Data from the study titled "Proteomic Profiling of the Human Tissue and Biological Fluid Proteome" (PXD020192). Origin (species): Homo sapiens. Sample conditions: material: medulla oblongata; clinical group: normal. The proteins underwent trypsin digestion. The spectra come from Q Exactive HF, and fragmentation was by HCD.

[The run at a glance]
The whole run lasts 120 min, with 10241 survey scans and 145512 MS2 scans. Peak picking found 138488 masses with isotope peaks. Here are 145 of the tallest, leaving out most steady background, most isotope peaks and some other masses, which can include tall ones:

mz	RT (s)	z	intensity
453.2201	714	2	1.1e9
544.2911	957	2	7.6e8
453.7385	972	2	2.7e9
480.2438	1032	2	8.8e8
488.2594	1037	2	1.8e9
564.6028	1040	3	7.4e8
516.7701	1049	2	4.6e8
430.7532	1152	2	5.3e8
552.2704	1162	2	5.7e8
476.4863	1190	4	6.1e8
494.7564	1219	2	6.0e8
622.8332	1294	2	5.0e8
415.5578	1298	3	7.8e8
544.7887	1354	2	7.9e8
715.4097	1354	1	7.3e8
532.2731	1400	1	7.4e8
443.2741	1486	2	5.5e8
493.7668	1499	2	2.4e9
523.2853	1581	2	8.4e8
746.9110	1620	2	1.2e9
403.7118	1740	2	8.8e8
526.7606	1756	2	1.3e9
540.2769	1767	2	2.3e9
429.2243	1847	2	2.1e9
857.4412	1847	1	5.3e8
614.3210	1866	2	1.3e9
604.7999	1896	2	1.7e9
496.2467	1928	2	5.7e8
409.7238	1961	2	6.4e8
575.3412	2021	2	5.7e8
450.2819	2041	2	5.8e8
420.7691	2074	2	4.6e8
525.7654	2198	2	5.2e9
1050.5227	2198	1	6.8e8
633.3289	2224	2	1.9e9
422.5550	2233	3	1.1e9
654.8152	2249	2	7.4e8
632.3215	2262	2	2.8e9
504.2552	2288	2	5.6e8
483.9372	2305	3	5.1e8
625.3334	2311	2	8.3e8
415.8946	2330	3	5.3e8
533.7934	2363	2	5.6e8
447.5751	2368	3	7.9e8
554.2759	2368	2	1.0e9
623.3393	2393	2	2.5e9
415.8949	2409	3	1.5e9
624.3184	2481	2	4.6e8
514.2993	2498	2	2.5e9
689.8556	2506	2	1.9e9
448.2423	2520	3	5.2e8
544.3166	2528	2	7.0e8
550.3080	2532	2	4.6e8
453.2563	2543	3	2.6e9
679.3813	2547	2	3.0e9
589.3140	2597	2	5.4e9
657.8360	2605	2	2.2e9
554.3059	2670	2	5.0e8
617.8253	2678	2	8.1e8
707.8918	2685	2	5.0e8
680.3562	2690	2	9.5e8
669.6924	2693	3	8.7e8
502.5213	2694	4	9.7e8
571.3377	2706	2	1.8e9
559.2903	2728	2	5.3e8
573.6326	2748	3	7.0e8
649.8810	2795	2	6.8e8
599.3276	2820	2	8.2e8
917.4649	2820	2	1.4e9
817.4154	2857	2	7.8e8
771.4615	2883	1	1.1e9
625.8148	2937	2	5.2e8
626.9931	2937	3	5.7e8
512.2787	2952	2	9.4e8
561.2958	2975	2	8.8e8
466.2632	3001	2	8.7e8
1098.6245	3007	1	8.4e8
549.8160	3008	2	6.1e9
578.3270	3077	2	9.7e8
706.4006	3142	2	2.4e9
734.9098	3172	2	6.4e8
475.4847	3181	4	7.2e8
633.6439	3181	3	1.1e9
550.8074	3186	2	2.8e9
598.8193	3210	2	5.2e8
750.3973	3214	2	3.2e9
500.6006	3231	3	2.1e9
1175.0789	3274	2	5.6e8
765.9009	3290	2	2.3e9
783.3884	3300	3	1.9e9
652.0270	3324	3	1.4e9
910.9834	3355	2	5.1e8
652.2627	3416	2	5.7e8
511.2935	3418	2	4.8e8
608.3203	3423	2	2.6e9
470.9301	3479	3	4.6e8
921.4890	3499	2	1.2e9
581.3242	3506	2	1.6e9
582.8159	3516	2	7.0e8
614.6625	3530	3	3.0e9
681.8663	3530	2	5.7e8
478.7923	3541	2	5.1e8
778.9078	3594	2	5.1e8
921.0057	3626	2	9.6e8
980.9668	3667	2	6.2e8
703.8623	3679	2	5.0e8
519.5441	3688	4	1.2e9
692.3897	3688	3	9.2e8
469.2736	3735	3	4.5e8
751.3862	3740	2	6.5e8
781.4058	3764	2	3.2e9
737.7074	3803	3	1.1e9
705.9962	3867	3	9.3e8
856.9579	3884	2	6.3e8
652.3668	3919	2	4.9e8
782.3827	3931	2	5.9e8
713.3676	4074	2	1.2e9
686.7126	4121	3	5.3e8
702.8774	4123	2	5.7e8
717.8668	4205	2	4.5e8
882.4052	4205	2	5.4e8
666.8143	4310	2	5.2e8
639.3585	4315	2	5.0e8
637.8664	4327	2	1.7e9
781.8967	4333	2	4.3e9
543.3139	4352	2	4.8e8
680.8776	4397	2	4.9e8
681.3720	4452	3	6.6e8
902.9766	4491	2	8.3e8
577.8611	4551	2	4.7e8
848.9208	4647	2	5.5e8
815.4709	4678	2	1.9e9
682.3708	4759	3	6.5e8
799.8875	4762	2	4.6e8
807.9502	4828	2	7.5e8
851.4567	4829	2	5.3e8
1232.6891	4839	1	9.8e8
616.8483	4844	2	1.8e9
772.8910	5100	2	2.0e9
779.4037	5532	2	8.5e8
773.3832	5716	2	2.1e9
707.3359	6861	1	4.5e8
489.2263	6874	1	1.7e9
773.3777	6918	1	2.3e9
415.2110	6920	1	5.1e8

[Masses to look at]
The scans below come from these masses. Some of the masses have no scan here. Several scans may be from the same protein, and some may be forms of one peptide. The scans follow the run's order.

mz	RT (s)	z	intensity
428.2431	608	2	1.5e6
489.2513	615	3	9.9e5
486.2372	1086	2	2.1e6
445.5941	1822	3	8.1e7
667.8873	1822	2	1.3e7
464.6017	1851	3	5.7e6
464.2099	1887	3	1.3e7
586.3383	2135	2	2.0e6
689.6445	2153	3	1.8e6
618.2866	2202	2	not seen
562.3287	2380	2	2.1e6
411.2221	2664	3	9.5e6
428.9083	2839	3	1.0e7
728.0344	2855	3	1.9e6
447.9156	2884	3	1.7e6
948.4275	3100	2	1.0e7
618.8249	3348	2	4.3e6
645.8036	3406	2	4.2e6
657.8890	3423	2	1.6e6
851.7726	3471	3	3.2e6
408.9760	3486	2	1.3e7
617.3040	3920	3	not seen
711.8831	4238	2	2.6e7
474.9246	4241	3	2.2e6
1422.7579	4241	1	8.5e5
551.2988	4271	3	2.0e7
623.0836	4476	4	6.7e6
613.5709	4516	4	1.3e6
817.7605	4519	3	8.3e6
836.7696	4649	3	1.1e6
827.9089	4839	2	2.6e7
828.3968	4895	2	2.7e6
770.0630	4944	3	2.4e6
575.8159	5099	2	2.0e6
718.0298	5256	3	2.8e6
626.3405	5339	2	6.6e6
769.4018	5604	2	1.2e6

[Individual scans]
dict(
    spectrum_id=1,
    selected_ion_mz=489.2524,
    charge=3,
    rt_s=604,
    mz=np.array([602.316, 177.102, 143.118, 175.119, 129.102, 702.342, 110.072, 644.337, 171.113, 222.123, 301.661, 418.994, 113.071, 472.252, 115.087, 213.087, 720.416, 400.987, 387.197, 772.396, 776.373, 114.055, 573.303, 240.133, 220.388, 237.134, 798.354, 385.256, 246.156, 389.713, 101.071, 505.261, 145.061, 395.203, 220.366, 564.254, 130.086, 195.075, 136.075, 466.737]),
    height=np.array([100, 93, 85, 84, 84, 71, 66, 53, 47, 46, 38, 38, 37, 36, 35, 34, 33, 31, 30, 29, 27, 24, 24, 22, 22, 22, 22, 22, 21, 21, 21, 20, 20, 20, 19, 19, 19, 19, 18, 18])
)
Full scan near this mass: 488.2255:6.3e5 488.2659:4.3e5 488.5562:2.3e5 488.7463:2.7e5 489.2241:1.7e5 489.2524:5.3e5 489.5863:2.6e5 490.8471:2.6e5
Fragment annotation:
ion	m/z
y5	505.261
y6 +P	602.316
y6^2	301.661
b2 +VH	237.134
b4 +SA	395.203
y1-H2O	129.102
y1-NH3	130.086
Imm-H	110.072
Hits: {"VHSAPRSGAPAAESK with an M+1 precursor": "about even"}
Protein: 14 kDa phosphohistidine phosphatase (PHPT1, Q9NRX4), if the peptide is right

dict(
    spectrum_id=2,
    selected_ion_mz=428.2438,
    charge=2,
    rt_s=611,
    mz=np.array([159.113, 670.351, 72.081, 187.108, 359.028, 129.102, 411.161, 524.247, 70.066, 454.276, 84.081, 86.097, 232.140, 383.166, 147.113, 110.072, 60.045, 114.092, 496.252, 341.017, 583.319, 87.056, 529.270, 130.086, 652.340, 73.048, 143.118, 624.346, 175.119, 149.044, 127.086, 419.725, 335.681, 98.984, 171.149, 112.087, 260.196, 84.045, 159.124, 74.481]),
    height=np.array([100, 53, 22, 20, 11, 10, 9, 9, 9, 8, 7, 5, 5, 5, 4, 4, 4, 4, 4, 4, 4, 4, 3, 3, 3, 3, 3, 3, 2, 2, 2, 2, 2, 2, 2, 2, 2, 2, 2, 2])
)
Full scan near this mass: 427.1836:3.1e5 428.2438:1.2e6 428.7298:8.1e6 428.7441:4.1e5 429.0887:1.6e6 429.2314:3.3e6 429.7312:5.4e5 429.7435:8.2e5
Fragment annotation:
ion	m/z
y1 +R	175.119
y2 +G	232.140
y5 +PAE	529.270
b5	624.346
precursor-NH3^2	419.725
Imm-P	70.066
Imm-E-H2O	84.045
Imm-L/I	86.097
Imm-R-NH3	112.087
Hits: {"[Carbamidomethyl]-RIPAEGR": "less likely"}
Protein: Glyoxylate reductase/hydroxypyruvate reductase (GRHPR, Q9UBQ7), if the peptide is right

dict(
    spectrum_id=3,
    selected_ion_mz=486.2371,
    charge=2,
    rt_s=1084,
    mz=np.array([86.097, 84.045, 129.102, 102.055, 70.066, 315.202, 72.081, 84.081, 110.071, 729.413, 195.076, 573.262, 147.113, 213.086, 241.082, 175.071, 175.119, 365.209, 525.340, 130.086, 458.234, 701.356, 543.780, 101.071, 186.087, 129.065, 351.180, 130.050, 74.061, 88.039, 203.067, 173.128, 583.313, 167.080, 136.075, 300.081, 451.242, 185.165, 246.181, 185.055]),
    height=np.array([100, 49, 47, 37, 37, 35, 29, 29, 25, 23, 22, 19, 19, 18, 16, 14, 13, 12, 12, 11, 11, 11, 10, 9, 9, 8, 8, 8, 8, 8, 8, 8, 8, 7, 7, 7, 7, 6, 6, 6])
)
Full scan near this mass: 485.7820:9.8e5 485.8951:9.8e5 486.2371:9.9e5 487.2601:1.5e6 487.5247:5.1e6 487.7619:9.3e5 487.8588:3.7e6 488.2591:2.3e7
Fragment annotation:
ion	m/z
y1 +K	147.113
y3 +PA	315.202
y5 +PI	525.340
b2 +DS	203.067
y1-H2O	129.102
y1-NH3	130.086
b2-H2O	185.055
b3-H2O	300.081
a1	88.039
a2	175.071
Imm-P	70.066
Imm-E-H2O	84.045
Imm-K-NH3	84.081
Imm-L/I	86.097
Imm-E	102.055
Hits: {"DSDEPIPAK": "almost certain"}
Protein: Glyoxylate reductase/hydroxypyruvate reductase (GRHPR, Q9UBQ7)

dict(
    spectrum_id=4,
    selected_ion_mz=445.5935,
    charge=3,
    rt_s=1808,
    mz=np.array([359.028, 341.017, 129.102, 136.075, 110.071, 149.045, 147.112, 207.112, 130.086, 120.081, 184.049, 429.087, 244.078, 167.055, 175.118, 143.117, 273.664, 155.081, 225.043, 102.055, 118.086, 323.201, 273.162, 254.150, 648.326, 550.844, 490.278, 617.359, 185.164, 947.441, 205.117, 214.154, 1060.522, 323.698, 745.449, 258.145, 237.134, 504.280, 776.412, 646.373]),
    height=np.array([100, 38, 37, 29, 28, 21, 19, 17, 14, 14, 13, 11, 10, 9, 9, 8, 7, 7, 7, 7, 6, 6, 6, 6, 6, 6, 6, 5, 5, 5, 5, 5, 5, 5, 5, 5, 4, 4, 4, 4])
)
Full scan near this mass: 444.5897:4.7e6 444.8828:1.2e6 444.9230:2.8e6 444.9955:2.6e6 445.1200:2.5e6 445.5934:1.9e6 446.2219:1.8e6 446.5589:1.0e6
Fragment annotation:
ion	m/z
y1 +K	147.112
y5	646.373
y5^2	323.698
y6 +V	745.449
y9^2 +INK	550.844
y1-H2O	129.102
y1-NH3	130.086
a2	207.112
Imm-E	102.055
Imm-Y	136.075
Hits: {"AYINKVEELKK": "highly likely"}
Protein: Acyl-CoA-binding protein (DBI, P07108)

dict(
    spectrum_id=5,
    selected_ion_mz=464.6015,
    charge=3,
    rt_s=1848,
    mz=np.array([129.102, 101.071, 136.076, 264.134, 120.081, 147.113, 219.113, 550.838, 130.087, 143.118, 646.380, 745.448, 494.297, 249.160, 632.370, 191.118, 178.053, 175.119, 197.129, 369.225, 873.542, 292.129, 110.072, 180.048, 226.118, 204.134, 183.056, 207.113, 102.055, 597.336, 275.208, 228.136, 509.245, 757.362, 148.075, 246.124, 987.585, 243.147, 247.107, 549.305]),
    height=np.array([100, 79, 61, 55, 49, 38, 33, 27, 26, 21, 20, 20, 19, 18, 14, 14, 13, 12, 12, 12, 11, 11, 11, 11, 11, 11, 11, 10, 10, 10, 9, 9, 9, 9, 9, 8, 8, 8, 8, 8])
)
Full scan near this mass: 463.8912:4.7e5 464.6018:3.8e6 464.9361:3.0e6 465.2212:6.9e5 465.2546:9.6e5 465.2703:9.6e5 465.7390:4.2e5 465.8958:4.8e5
Against scan 4, the neutral mass is about 57.02 Da heavier. Shared peaks include that scan's y1, y5, y6 and y9^2.
Fragment annotation:
ion	m/z
y1 +K	147.113
y2 +K	275.208
y5 +EEL	646.380
y6 +V	745.448
y7 +K	873.542
y8 +N	987.585
y8^2	494.297
y9^2 +I	550.838
y10^2 +Y	632.370
b2 +[Carbamidomethyl]-AY	292.129
y1-H2O	129.102
y1-NH3	130.087
a1	101.071
a2	264.134
IN internal	228.136
NK internal	243.147
Imm-E	102.055
Imm-Y	136.076
Hits: {"[Carbamidomethyl]-AYINKVEELKK": "highly likely"}
Protein: Acyl-CoA-binding protein (DBI, P07108)

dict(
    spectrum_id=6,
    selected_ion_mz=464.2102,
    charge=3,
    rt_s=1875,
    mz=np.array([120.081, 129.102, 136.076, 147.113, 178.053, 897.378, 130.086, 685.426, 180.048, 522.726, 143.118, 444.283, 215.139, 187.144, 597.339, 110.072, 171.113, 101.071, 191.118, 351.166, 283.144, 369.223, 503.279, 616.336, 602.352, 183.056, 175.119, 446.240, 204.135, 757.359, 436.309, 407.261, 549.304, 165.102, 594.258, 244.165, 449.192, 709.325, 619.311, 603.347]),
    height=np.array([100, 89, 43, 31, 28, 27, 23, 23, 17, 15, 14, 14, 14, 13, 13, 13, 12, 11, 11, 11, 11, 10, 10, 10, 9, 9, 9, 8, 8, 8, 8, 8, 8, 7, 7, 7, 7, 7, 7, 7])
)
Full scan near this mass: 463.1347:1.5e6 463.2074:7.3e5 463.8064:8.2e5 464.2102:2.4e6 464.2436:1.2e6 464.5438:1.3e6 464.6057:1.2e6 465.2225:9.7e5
Fragment annotation:
ion	m/z
y1 +K	147.113
y5	594.258
b1 +[Carbamidomethyl]-I	171.113
b4 +GAF	446.240
y1-H2O	129.102
y1-NH3	130.086
a1	143.118
Imm-F	120.081
Imm-Y	136.076
Hits: {"[Carbamidomethyl]-IGAFGYMEC[Carbamidomethyl]SAK": "less likely", "IGAFGYM[Carbamidomethyl]EC[Carbamidomethyl]SAK": "less likely"}
The doubt is over which residue is modified.
Protein: Transforming protein RhoA (RHOA, P61586), if the peptide is right

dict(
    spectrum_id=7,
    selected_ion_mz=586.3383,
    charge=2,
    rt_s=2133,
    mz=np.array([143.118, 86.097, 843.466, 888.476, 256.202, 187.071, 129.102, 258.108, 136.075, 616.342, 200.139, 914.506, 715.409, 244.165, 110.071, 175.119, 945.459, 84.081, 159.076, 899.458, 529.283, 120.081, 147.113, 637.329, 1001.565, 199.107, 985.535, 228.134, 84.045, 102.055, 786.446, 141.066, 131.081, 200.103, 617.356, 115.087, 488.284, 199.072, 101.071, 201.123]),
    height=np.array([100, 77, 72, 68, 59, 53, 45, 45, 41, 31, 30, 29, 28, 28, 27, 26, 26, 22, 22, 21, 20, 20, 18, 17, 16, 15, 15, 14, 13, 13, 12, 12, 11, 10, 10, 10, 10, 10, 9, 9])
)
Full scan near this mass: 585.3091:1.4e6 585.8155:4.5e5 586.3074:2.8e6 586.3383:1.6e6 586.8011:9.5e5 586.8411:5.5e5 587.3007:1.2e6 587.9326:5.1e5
Fragment annotation:
ion	m/z
y1 +K	147.113
y2 +P	244.165
y7	888.476
y8 +L	1001.565
y1-H2O	129.102
a2	143.118
a3	256.202
Imm-K-NH3	84.081
Imm-L/I	86.097
Hits: {"GLLRIM[Oxidation]MPPK": "about even", "GLLRIMM[Oxidation]PPK": "about even"}
The doubt is over which residue is modified.
Protein: Heparan sulfate 2-O-sulfotransferase 1 (HS2ST1, Q7LGA3)

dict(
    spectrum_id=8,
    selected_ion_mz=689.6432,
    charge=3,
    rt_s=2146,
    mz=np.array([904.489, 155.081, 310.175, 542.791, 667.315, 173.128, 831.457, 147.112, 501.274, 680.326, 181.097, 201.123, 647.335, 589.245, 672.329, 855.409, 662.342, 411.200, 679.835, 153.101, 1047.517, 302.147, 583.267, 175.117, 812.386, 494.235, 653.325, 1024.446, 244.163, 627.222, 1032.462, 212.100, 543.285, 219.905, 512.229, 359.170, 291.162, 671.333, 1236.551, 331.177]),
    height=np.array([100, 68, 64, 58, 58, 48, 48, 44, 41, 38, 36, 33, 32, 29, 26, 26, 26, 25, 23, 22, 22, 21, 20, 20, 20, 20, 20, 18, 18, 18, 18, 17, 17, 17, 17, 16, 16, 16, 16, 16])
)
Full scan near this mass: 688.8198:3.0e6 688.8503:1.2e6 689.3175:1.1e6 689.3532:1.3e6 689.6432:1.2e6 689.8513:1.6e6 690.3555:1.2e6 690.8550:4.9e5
Fragment annotation: none
Hits: unassigned

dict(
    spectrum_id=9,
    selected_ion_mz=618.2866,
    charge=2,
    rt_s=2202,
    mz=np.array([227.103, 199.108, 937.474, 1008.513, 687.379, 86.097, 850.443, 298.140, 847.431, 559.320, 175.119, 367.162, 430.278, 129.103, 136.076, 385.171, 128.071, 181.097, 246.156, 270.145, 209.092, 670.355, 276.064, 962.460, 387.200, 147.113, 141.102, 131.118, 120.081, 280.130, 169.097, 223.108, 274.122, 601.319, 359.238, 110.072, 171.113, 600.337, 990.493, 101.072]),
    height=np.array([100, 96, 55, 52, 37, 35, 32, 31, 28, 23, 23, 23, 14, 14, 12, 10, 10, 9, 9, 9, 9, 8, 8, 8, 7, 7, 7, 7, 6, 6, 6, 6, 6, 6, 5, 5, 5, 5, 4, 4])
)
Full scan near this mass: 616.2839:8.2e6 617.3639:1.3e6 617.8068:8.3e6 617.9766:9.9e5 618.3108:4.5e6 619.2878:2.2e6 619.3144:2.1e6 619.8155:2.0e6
Fragment annotation:
ion	m/z
y1 +R	175.119
y3 +PD	387.200
y7	847.431
y8 +D	962.460
b2 +IC[Carbamidomethyl]	274.122
Imm-L/I	86.097
Imm-Y	136.076
Hits: {"IC[Carbamidomethyl]DPSYIPDR": "about even"}
Protein: Rab GDP dissociation inhibitor alpha (GDI1, P31150), if the peptide is right

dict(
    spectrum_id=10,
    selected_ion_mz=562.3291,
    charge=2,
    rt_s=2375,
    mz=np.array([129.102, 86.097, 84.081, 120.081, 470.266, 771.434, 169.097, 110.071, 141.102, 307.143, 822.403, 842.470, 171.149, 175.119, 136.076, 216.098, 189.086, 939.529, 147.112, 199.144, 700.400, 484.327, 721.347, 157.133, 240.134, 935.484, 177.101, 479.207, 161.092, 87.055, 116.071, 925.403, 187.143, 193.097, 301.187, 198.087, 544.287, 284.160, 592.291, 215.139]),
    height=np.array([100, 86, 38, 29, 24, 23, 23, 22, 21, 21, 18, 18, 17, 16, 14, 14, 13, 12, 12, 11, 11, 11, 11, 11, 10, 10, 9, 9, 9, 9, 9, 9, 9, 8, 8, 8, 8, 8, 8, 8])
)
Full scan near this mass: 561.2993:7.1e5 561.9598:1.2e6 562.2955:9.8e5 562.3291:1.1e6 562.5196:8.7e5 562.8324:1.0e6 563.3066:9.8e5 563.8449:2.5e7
Fragment annotation:
ion	m/z
y1 +R	175.119
y4 +PVI	484.327
y6 +SE	700.400
y7 +A	771.434
y8 +A	842.470
y9 +P	939.529
y9^2	470.266
a2	157.133
PAA internal	240.134
Imm-L/I	86.097
Hits: {"ALPAASEPVIR": "almost certain"}
Protein: Reticulon-4 (RTN4, Q9NQC3)

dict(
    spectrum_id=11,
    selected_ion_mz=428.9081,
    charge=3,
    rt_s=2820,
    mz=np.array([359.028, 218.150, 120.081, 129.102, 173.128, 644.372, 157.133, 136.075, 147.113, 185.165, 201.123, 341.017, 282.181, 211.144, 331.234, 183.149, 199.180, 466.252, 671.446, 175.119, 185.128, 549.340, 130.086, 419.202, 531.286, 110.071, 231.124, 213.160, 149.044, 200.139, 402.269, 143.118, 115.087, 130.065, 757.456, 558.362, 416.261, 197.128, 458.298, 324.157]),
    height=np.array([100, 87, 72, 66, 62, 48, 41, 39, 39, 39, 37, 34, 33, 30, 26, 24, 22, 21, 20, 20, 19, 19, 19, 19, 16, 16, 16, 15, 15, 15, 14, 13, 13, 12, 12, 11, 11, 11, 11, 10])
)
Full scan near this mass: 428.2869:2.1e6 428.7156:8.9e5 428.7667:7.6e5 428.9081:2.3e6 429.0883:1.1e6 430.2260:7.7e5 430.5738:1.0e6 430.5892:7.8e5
Fragment annotation:
ion	m/z
y1 +K	147.113
y2 +A	218.150
y3 +L	331.234
y4 +A	402.269
y5 +F	549.340
y1-H2O	129.102
y1-NH3	130.086
y2-H2O	200.139
y2-NH3	201.123
PEP internal	324.157
Imm-H	110.071
Imm-F	120.081
Hits: {"KHPEPFFALAK": "almost certain"}
Protein: NAD-dependent protein deacetylase sirtuin-2 (SIRT2, Q8IXJ6)

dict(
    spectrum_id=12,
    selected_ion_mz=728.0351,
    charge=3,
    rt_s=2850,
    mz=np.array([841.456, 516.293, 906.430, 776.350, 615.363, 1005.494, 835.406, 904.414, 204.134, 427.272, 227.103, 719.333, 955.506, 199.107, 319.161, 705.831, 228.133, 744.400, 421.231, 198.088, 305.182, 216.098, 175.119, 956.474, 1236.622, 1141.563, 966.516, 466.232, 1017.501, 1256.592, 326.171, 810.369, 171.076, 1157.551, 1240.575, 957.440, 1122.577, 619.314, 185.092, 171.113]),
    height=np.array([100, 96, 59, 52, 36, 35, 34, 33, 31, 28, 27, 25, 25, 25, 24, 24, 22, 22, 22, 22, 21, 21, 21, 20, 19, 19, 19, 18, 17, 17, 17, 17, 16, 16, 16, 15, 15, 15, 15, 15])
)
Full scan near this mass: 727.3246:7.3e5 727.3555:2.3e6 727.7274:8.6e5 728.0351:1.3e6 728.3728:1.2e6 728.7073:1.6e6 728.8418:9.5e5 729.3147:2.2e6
Fragment annotation:
ion	m/z
y1 +R	175.119
y4 +PFP	516.293
y5 +V	615.363
y6 +E	744.400
y7 +P	841.456
y7^2	421.231
y8 +N	955.506
y10 +GE	1141.563
b4	427.272
PEV internal	326.171
Hits: {"KANIPIM[Carbamidomethyl]DTGENPEVPFPR": "less likely", "[Carbamidomethyl]-KANIPIMDTGENPEVPFPR": "less likely"}
The doubt is over which residue is modified.
Protein: V-type proton ATPase 116 kDa subunit a 1 (ATP6V0A1, Q93050), if the peptide is right

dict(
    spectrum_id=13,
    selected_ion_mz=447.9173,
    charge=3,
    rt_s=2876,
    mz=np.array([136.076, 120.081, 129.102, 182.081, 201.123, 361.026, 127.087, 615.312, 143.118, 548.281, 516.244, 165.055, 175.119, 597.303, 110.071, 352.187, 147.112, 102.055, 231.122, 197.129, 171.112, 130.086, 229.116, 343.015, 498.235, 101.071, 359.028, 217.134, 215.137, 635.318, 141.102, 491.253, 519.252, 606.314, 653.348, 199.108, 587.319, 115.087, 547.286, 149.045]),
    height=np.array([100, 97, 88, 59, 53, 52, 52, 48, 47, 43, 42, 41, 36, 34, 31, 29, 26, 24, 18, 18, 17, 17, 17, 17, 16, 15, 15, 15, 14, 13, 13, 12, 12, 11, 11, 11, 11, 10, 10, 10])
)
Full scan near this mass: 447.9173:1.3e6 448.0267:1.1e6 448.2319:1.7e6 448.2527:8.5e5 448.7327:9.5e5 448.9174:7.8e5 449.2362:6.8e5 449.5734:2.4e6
Fragment annotation: none
Hits: no reliable match

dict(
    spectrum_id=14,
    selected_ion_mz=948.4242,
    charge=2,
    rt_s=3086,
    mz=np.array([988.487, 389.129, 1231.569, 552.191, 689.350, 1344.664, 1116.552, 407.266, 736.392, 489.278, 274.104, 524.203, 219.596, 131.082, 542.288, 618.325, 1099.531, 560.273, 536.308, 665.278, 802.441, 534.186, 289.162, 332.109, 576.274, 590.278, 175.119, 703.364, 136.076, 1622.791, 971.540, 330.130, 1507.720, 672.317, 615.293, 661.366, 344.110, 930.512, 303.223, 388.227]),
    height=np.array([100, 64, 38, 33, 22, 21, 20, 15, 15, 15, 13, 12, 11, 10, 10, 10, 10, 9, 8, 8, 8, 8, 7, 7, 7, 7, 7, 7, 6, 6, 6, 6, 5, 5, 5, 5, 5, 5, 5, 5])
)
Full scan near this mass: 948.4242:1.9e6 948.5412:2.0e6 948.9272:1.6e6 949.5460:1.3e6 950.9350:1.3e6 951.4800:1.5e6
Fragment annotation:
ion	m/z
y1 +R	175.119
y2 +N	289.162
y3 +V	388.227
y4 +T	489.278
y5 +E	618.325
y8 +PC[Carbamidomethyl]L	988.487
y9 +Q	1116.552
y10 +D	1231.569
y11 +L	1344.664
y12 +Y	1507.720
b2 +[Carbamidomethyl]-TD	274.104
b3 +D	389.129
b4 +Y	552.191
b5 +L	665.278
y9-NH3	1099.531
b4-H2O	534.186
a1	131.082
Imm-Y	136.076
Hits: {"[Carbamidomethyl]-TDDYLDQPC[Carbamidomethyl]LETVNR": "more likely than not", "TD[Carbamidomethyl]DYLDQPC[Carbamidomethyl]LETVNR": "less likely"}
The doubt is over which residue is modified.
Protein: Rab GDP dissociation inhibitor alpha (GDI1, P31150), if the peptide is right

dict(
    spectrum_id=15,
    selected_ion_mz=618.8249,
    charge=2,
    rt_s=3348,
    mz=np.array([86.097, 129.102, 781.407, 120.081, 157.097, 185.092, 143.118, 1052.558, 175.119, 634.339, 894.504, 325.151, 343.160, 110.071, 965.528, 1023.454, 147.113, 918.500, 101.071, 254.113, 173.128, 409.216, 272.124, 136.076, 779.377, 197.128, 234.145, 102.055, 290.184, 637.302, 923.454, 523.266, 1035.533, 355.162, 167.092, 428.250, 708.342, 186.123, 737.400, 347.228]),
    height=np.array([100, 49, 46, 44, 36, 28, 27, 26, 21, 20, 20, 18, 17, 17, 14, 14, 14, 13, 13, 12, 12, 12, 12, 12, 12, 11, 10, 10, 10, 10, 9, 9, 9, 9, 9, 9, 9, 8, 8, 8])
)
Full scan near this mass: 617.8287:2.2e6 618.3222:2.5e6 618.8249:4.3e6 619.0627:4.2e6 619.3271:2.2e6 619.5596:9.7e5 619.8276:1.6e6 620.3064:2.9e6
Fragment annotation:
ion	m/z
y1 +K	147.113
y2 +S	234.145
y3 +L	347.228
y6 +SAE	634.339
y7 +F	781.407
y9 +AI	965.528
y10 +S	1052.558
b2 +SP	185.092
b3 +S	272.124
b4 +A	343.160
y1-H2O	129.102
y10-NH3	1035.533
b3-H2O	254.113
b4-H2O	325.151
a2	157.097
Imm-L/I	86.097
Imm-E	102.055
Imm-F	120.081
Hits: {"SPSAIFSAELSK": "almost certain"}
Protein: Reticulon-4 (RTN4, Q9NQC3)

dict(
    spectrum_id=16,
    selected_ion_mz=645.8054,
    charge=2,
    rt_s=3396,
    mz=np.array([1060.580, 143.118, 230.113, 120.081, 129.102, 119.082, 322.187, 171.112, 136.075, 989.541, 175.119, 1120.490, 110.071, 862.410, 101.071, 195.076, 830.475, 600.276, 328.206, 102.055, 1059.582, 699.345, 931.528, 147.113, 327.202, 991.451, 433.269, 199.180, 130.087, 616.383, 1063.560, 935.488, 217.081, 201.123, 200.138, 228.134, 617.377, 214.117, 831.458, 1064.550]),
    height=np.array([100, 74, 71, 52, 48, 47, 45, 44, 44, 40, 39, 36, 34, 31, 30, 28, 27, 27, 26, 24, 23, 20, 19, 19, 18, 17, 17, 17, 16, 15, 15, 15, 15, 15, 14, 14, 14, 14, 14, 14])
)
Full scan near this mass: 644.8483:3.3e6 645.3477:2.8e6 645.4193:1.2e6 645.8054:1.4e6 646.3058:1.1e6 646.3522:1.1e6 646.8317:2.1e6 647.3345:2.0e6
Fragment annotation:
ion	m/z
y1 +R	175.119
y2 +F	322.187
y4 +YD	600.276
y5 +V	699.345
y6 +Y	862.410
y7 +E	991.451
y8 +E	1120.490
b2 +AV	171.112
a2	143.118
Imm-E	102.055
Imm-F	120.081
Imm-Y	136.075
Hits: {"AVEEYVYDFR": "almost certain"}
Protein: Heat shock 70 kDa protein 4L (HSPA4L, O95757)

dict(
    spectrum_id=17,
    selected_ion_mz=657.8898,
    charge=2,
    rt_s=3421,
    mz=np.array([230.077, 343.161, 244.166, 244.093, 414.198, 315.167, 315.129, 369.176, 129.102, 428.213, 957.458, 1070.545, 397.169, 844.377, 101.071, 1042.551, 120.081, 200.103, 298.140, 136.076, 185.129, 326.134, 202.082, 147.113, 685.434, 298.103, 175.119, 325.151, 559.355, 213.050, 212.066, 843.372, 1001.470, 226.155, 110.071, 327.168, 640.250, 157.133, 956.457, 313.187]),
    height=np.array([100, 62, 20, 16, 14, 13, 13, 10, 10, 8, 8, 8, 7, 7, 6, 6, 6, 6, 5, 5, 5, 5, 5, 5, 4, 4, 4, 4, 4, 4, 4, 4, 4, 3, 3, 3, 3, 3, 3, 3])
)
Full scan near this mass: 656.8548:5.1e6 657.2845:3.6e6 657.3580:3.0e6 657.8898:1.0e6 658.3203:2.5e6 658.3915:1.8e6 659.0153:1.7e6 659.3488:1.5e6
Fragment annotation:
ion	m/z
y1 +R	175.119
y7	685.434
Imm-Q	101.071
Hits: {"LTQSTVGIIGLGR": "about even"}
Protein: Glyoxylate reductase/hydroxypyruvate reductase (GRHPR, Q9UBQ7), if the peptide is right

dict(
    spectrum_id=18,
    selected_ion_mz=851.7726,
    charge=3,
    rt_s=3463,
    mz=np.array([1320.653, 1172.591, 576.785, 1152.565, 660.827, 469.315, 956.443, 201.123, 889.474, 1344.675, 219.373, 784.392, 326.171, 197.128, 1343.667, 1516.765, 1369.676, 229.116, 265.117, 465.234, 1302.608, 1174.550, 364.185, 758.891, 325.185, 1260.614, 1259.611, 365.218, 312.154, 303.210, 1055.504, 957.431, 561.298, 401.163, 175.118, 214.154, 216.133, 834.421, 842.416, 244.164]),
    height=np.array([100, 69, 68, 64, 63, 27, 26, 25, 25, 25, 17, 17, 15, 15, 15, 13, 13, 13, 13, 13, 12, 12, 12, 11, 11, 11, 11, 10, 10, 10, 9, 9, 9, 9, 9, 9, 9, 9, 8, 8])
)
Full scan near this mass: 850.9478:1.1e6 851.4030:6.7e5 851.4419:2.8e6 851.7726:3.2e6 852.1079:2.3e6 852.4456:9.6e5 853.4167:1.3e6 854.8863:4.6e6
Fragment annotation:
ion	m/z
y8	784.392
y10 +GD	956.443
y11 +V	1055.504
y12 +P	1152.565
y12^2	576.785
y14 +PA	1320.653
y14^2	660.827
y16 +PV	1516.765
y16^2	758.891
b2 +SI	201.123
b3 +Y	364.185
b4 +T	465.234
PV internal	197.128
ID internal	229.116
YT internal	265.117
DPV internal	312.154
APVG internal	325.185
IDP internal	326.171
PVPA internal	365.218
Hits: {"SIYTRSVIDPVPAPVGDSHVDGAAK with an M+2 precursor": "highly likely"}
Protein: Serine/threonine-protein kinase PAK 2 (PAK2, Q13177)

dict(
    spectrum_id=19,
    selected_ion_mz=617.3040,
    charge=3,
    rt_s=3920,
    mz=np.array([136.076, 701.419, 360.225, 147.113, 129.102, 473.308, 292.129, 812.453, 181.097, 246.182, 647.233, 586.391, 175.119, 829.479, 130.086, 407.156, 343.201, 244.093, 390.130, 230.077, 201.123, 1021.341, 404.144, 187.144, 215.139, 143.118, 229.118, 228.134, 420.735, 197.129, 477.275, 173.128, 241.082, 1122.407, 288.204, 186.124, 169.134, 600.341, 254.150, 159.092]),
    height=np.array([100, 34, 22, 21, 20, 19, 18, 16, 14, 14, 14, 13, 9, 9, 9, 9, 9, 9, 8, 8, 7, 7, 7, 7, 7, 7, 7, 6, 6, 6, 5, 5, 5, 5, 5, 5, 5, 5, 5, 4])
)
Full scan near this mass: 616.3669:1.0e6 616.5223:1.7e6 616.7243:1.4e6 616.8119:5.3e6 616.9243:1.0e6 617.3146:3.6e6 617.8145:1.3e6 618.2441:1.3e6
Fragment annotation:
ion	m/z
y1 +K	147.113
b2 +[Carbamidomethyl]-GD	230.077
y1-H2O	129.102
y1-NH3	130.086
y2-H2O	186.124
Imm-Y	136.076
Hits: {"[Carbamidomethyl]-GDVVNQDDLYQALASGK": "less likely", "VTEVALKGEGTEEAEC[Carbamidomethyl]K": "less likely"}
More than one sequence is compatible with the scan.
Protein: Glyoxylate reductase/hydroxypyruvate reductase (GRHPR, Q9UBQ7), if the peptide is right

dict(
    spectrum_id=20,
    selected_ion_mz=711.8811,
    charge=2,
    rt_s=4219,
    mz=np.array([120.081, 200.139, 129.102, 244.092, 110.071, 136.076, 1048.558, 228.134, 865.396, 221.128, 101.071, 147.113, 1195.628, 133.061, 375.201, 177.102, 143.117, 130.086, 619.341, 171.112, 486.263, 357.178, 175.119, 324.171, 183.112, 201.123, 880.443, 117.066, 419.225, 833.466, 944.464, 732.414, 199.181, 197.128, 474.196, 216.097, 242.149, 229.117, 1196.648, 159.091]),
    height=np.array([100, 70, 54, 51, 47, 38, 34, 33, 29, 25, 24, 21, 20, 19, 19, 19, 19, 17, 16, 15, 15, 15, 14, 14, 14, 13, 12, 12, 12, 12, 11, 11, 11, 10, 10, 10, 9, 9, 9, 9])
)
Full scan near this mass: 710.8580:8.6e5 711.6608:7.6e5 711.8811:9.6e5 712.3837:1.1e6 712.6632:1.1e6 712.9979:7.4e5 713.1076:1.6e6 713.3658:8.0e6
Fragment annotation:
ion	m/z
y1 +K	147.113
y4 +GSQ	419.225
y6 +SL	619.341
y8 +TL	833.466
y10 +SQ	1048.558
y11 +F	1195.628
b2 +NL	228.134
b3 +F	375.201
y1-H2O	129.102
y1-NH3	130.086
a2	200.139
LG-CO internal	143.117
LG internal	171.112
LS-H2O internal	183.112
LS internal	201.123
SQ internal	216.097
Imm-Q	101.071
Imm-F	120.081
Hits: {"NLFSQTLSLGSQK": "almost certain"}
Protein: NAD-dependent protein deacetylase sirtuin-2 (SIRT2, Q8IXJ6)

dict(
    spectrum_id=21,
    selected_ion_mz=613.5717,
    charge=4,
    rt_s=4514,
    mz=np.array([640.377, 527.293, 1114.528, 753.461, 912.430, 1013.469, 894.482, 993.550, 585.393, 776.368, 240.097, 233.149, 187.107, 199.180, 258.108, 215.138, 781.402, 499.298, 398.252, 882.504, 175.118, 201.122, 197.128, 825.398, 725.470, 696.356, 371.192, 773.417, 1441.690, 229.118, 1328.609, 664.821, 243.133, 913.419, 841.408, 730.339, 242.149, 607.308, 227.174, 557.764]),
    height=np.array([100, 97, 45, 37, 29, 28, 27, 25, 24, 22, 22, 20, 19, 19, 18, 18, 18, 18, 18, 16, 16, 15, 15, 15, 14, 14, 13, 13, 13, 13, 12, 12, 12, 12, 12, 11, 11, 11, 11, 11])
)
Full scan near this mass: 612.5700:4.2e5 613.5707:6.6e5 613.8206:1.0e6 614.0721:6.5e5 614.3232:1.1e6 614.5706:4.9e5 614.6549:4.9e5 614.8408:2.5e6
Fragment annotation:
ion	m/z
y5	696.356
y6 +E	825.398
y7 +S	912.430
y8 +T	1013.469
y9 +T	1114.528
y9^2	557.764
y10^2 +V	607.308
y11 +D	1328.609
y11^2	664.821
y12 +L	1441.690
b3 +RIQ	398.252
b4 +E	527.293
b5 +I	640.377
b6 +I	753.461
b7 +E	882.504
y13-H2O^2	776.368
y14-NH3^2	841.408
b8-NH3	993.550
a4	499.298
a6	725.470
II-CO internal	199.180
VT internal	201.122
EI-CO internal	215.138
II internal	227.174
LD internal	229.118
QE-H2O internal	240.097
IQ internal	242.149
EI internal	243.133
QE internal	258.108
IQE internal	371.192
Hits: {"RIQEIIEQLDVTTSEYEKEK": "almost certain"}
Protein: 60 kDa heat shock protein, mitochondrial (HSPD1, P10809)

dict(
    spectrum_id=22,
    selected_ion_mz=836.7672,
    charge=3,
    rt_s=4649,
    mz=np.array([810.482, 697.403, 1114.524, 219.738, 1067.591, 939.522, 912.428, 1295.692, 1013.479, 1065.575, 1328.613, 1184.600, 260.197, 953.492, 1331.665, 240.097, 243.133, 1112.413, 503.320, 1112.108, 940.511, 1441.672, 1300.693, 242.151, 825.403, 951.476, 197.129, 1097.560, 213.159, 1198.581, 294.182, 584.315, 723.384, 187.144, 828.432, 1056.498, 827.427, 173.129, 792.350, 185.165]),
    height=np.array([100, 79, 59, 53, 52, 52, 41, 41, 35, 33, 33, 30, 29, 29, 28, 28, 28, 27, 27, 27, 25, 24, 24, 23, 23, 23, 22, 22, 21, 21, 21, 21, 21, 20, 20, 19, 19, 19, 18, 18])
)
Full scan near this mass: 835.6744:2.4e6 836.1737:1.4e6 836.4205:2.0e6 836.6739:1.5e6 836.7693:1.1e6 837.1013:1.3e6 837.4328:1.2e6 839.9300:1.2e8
Against scan 21, this peptide measures about 57.02 Da heavier. Shared peaks include that scan's y6, y7, y8, y9 and y11. Moved by the same mass: scan 21's b4 to 584.315, b5 to 697.403, b6 to 810.482, b7 to 939.522.
Fragment annotation:
ion	m/z
y6	825.403
y7 +S	912.428
y8 +T	1013.479
y9 +T	1114.524
y11 +DV	1328.613
b4	584.315
b5 +I	697.403
b6 +I	810.482
b7 +E	939.522
b8 +Q	1067.591
b10 +LD	1295.692
IQ internal	242.151
EI internal	243.133
Hits: {"[Carbamidomethyl]-RIQEIIEQLDVTTSEYEKEK": "about even", "RIQE[Carbamidomethyl]IIEQLDVTTSEYEKEK": "less likely"}
The doubt is over which residue is modified.
Protein: 60 kDa heat shock protein, mitochondrial (HSPD1, P10809), if the peptide is right

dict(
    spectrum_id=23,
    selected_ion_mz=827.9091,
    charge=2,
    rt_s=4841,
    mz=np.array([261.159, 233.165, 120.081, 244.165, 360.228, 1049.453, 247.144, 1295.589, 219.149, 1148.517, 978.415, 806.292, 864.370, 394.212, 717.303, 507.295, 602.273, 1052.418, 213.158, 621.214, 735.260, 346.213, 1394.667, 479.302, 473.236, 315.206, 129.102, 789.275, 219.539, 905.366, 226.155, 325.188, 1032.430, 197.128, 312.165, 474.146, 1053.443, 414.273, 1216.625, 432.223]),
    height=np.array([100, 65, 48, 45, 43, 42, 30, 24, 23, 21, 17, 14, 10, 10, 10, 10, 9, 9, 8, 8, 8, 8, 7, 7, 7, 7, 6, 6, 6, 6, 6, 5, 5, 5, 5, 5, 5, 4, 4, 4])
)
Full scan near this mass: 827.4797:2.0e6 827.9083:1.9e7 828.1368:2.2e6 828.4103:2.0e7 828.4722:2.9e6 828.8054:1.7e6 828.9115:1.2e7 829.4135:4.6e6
Fragment annotation:
ion	m/z
y2 +PK	244.165
y4 +ND	473.236
y5 +E	602.273
y6 +D	717.303
y7 +F	864.370
y8 +N	978.415
y9 +A	1049.453
y10 +V	1148.517
y11 +F	1295.589
y12 +V	1394.667
b2 +FL	261.159
b3 +V	360.228
b4 +F	507.295
y1-H2O	129.102
y2-H2O	226.155
y9-NH3	1032.430
a2	233.165
a4	479.302
LV internal	213.158
VF-CO internal	219.149
VF internal	247.144
VFV internal	346.213
FVAN internal	432.223
DEND internal	474.146
Imm-F	120.081
Hits: {"FLVFVANFDENDPK": "almost certain"}
Protein: Rab GDP dissociation inhibitor alpha (GDI1, P31150)

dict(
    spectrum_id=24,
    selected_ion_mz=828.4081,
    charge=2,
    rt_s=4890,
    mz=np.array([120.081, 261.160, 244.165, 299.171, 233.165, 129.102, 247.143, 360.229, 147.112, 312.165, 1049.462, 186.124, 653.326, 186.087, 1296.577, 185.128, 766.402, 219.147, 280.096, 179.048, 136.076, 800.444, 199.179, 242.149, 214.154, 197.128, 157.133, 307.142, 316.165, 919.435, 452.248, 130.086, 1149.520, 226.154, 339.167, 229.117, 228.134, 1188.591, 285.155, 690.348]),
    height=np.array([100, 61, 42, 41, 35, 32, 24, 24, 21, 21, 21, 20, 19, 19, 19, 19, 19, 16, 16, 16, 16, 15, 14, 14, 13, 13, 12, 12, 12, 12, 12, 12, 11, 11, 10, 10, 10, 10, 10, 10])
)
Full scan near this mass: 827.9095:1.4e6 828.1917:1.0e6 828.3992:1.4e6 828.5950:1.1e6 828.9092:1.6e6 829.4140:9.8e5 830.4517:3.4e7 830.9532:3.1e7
Fragment annotation:
ion	m/z
y1 +K	147.112
y2 +P	244.165
y9	1049.462
b2 +FL	261.160
b3 +V	360.229
y1-H2O	129.102
y1-NH3	130.086
y2-H2O	226.154
a2	233.165
VAN internal	285.155
Imm-F	120.081
Hits: {"FLVFVANFDENDPK with an M+1 precursor": "less likely", "FLVFVAN[Deamidated]FDENDPK": "less likely", "FLVFVANFDEN[Deamidated]DPK": "less likely"}
Protein: Rab GDP dissociation inhibitor alpha (GDI1, P31150), if the peptide is right

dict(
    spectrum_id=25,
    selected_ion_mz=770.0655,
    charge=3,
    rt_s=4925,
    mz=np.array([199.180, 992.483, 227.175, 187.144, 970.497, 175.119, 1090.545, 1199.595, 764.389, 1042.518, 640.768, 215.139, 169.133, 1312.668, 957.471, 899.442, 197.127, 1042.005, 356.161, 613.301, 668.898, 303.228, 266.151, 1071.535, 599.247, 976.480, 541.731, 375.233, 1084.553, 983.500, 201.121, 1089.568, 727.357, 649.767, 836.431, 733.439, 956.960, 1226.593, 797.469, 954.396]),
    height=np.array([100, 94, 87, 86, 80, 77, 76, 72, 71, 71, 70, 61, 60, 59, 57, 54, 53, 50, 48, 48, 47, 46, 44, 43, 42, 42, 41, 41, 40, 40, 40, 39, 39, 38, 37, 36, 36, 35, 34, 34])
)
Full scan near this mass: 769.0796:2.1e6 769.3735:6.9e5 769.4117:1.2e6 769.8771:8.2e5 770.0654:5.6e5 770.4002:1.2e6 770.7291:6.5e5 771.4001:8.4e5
Fragment annotation:
ion	m/z
y1 +R	175.119
y4^2 +AER	266.151
y10^2	613.301
y15^2	899.442
y16^2 +D	956.960
y17^2 +A	992.483
y18^2 +V	1042.005
y19^2 +P	1090.545
y19^3	727.357
b9	970.497
precursor-NH3^3	764.389
Hits: {"KPVADC[Carbamidomethyl]VISIPSFFTDAERR": "highly likely"}
Protein: Heat shock 70 kDa protein 4L (HSPA4L, O95757)

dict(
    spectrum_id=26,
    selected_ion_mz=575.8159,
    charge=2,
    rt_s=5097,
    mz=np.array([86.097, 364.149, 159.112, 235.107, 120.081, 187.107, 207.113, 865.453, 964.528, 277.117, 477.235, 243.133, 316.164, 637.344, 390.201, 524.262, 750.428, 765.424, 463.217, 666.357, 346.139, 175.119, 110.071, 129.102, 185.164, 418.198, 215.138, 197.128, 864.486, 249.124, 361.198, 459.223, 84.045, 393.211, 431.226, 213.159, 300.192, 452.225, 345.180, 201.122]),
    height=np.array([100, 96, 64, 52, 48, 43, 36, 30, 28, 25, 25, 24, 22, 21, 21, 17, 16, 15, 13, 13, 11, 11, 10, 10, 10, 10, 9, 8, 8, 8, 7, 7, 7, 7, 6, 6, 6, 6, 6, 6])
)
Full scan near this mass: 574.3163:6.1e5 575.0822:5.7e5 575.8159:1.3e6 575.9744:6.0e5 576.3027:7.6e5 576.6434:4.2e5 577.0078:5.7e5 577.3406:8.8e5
Fragment annotation:
ion	m/z
y1 +R	175.119
y2 +W	361.198
y3 +Y	524.262
y4 +L	637.344
y5 +L	750.428
y6 +D	865.453
y7 +V	964.528
b2 +SV	187.107
a2	159.112
Imm-L/I	86.097
Hits: {"SVVDLLYWR": "almost certain"}
Protein: Reticulon-4 (RTN4, Q9NQC3)

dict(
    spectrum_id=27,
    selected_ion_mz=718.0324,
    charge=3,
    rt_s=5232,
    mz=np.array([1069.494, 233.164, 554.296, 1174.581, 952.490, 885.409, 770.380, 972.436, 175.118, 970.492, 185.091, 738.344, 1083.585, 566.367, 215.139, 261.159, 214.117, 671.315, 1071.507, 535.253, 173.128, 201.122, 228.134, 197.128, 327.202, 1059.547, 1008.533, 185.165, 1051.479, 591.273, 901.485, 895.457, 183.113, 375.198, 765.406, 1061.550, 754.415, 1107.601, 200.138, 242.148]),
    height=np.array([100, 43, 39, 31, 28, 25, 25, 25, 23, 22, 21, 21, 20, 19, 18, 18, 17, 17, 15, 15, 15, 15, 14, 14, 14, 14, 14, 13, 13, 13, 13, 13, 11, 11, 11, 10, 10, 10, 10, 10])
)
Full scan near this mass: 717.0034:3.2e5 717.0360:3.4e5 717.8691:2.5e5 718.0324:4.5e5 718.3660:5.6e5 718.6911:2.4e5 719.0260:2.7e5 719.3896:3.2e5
Against scan 25, the neutral mass is about 156.10 Da lighter. The peaks in common include scan 25's b9 and y1. Moved by the same mass, divided by the ion's charge: scan 25's y10^2 to 535.253 (y9^2 here).
Fragment annotation:
ion	m/z
y1 +R	175.118
y3 +AE	375.198
y5 +TD	591.273
y6 +F	738.344
y7 +F	885.409
y8 +S	972.436
y9 +P	1069.494
y9^2	535.253
b6	671.315
b7 +V	770.380
b9 +IS	970.492
b10 +I	1083.585
y9-H2O	1051.479
b9-H2O	952.490
IS-CO internal	173.128
IS-H2O internal	183.113
PS internal	185.091
PV internal	197.128
IS internal	201.122
Hits: {"KPVADC[Carbamidomethyl]VISIPSFFTDAER": "almost certain"}
Protein: Heat shock 70 kDa protein 4L (HSPA4L, O95757)

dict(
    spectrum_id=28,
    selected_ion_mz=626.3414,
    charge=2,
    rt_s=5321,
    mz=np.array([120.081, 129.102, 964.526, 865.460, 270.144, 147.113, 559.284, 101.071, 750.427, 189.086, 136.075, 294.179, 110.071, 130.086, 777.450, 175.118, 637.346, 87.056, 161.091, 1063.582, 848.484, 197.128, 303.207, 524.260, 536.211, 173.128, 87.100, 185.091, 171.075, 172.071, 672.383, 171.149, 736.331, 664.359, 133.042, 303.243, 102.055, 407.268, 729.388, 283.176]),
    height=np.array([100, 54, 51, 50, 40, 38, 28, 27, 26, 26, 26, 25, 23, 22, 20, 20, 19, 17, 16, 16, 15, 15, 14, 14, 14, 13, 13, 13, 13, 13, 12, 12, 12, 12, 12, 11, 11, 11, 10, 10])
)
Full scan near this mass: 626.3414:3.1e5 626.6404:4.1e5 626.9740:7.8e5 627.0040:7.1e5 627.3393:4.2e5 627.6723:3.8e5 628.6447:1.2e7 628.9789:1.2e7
Compared with scan 26, this peptide measures about 101.05 Da heavier. The peaks in common include that scan's y1, y3, y4, y5, y6 and y7.
Fragment annotation:
ion	m/z
y1 +R	175.118
y3 +YW	524.260
y4 +L	637.346
y5 +L	750.427
y6 +D	865.460
y7 +V	964.526
y8 +V	1063.582
b2 +TS	189.086
b2-H2O	171.075
b3-H2O	270.144
a2	161.091
Imm-Y	136.075
Hits: {"TSVVDLLYWR": "almost certain"}
Protein: Reticulon-4 (RTN4, Q9NQC3)

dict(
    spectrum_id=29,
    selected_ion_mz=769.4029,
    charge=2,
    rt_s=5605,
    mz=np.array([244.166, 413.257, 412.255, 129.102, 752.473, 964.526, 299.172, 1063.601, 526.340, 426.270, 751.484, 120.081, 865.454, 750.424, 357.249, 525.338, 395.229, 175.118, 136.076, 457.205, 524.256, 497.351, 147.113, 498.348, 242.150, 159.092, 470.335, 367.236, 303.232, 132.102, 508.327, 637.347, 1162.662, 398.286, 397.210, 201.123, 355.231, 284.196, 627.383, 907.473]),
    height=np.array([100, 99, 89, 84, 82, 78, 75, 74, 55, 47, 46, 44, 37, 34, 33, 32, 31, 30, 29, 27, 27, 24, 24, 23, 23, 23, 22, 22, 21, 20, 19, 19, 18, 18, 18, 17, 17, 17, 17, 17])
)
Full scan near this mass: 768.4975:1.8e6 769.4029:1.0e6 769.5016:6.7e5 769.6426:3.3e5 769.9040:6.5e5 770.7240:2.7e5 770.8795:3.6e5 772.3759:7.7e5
Fragment annotation:
ion	m/z
y1 +R	175.118
y3 +YW	524.256
y4 +L	637.347
y5 +L	750.424
y6 +D	865.454
y7 +V	964.526
y8 +V	1063.601
y9 +V	1162.662
b6-H2O	457.205
Imm-Y	136.076
Imm-W	159.092
Hits: {"GSSGSVVVDLLYWR": "almost certain"}
Protein: a variant or close relative of Reticulon-4 (RTN4, Q9NQC3)

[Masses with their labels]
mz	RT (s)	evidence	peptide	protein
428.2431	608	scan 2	[Carbamidomethyl]-RIPAEGR (only a guess)	GRHPR, if the peptide is right
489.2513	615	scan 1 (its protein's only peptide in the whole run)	VHSAPRSGAPAAESK with an M+1 precursor (uncertain)	PHPT1, if the peptide is right (rests on one peptide)
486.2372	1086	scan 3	DSDEPIPAK	GRHPR
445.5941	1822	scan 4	AYINKVEELKK	DBI
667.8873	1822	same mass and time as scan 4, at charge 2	AYINKVEELKK	DBI
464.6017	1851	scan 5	[Carbamidomethyl]-AYINKVEELKK	DBI
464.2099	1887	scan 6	[Carbamidomethyl]-IGAFGYMEC[Carbamidomethyl]SAK (only a guess)	RHOA, if the peptide is right
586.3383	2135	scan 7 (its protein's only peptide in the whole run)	GLLRIM[Oxidation]MPPK (site uncertain)	HS2ST1 (rests on one peptide)
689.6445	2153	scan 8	unlabelled	-
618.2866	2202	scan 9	IC[Carbamidomethyl]DPSYIPDR (uncertain)	GDI1, if the peptide is right
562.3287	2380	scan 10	ALPAASEPVIR	RTN4
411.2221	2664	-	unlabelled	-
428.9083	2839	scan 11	KHPEPFFALAK	SIRT2
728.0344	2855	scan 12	KANIPIM[Carbamidomethyl]DTGENPEVPFPR (only a guess)	ATP6V0A1, if the peptide is right
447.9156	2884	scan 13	unlabelled	-
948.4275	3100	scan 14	[Carbamidomethyl]-TDDYLDQPC[Carbamidomethyl]LETVNR (uncertain)	GDI1, if the peptide is right
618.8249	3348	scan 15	SPSAIFSAELSK	RTN4
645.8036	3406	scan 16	AVEEYVYDFR	HSPA4L
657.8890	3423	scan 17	LTQSTVGIIGLGR (only a guess)	GRHPR, if the peptide is right
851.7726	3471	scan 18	SIYTRSVIDPVPAPVGDSHVDGAAK with an M+2 precursor	PAK2
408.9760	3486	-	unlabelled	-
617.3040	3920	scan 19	[Carbamidomethyl]-GDVVNQDDLYQALASGK (only a guess)	GRHPR, if the peptide is right
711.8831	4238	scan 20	NLFSQTLSLGSQK	SIRT2
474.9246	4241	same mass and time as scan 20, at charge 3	NLFSQTLSLGSQK	SIRT2
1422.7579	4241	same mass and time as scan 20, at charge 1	NLFSQTLSLGSQK	SIRT2
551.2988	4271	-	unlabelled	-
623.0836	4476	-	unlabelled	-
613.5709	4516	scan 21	RIQEIIEQLDVTTSEYEKEK	HSPD1
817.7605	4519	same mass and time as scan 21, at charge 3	RIQEIIEQLDVTTSEYEKEK	HSPD1
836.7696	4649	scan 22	[Carbamidomethyl]-RIQEIIEQLDVTTSEYEKEK (uncertain)	HSPD1, if the peptide is right
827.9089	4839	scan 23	FLVFVANFDENDPK	GDI1
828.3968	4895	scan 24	FLVFVANFDENDPK with an M+1 precursor (only a guess)	GDI1, if the peptide is right
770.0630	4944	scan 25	KPVADC[Carbamidomethyl]VISIPSFFTDAERR	HSPA4L
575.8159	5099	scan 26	SVVDLLYWR	RTN4
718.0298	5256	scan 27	KPVADC[Carbamidomethyl]VISIPSFFTDAER	HSPA4L
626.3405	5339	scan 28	TSVVDLLYWR	RTN4
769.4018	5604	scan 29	GSSGSVVVDLLYWR	a variant or close relative of RTN4

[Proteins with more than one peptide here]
- Scans 10, 15, 26, 28 and 29: 5 peptides of Reticulon-4 (RTN4, Q9NQC3) or of its close relatives.
- Scans 11 and 20: 2 peptides of NAD-dependent protein deacetylase sirtuin-2 (SIRT2, Q8IXJ6). These scans cover residues 43-55 and 126-136 of its 389 residues.
- Scans 16, 25 and 27: 3 peptides of Heat shock 70 kDa protein 4L (HSPA4L, O95757). These scans cover residues 135-154 and 623-632 of its 839 residues.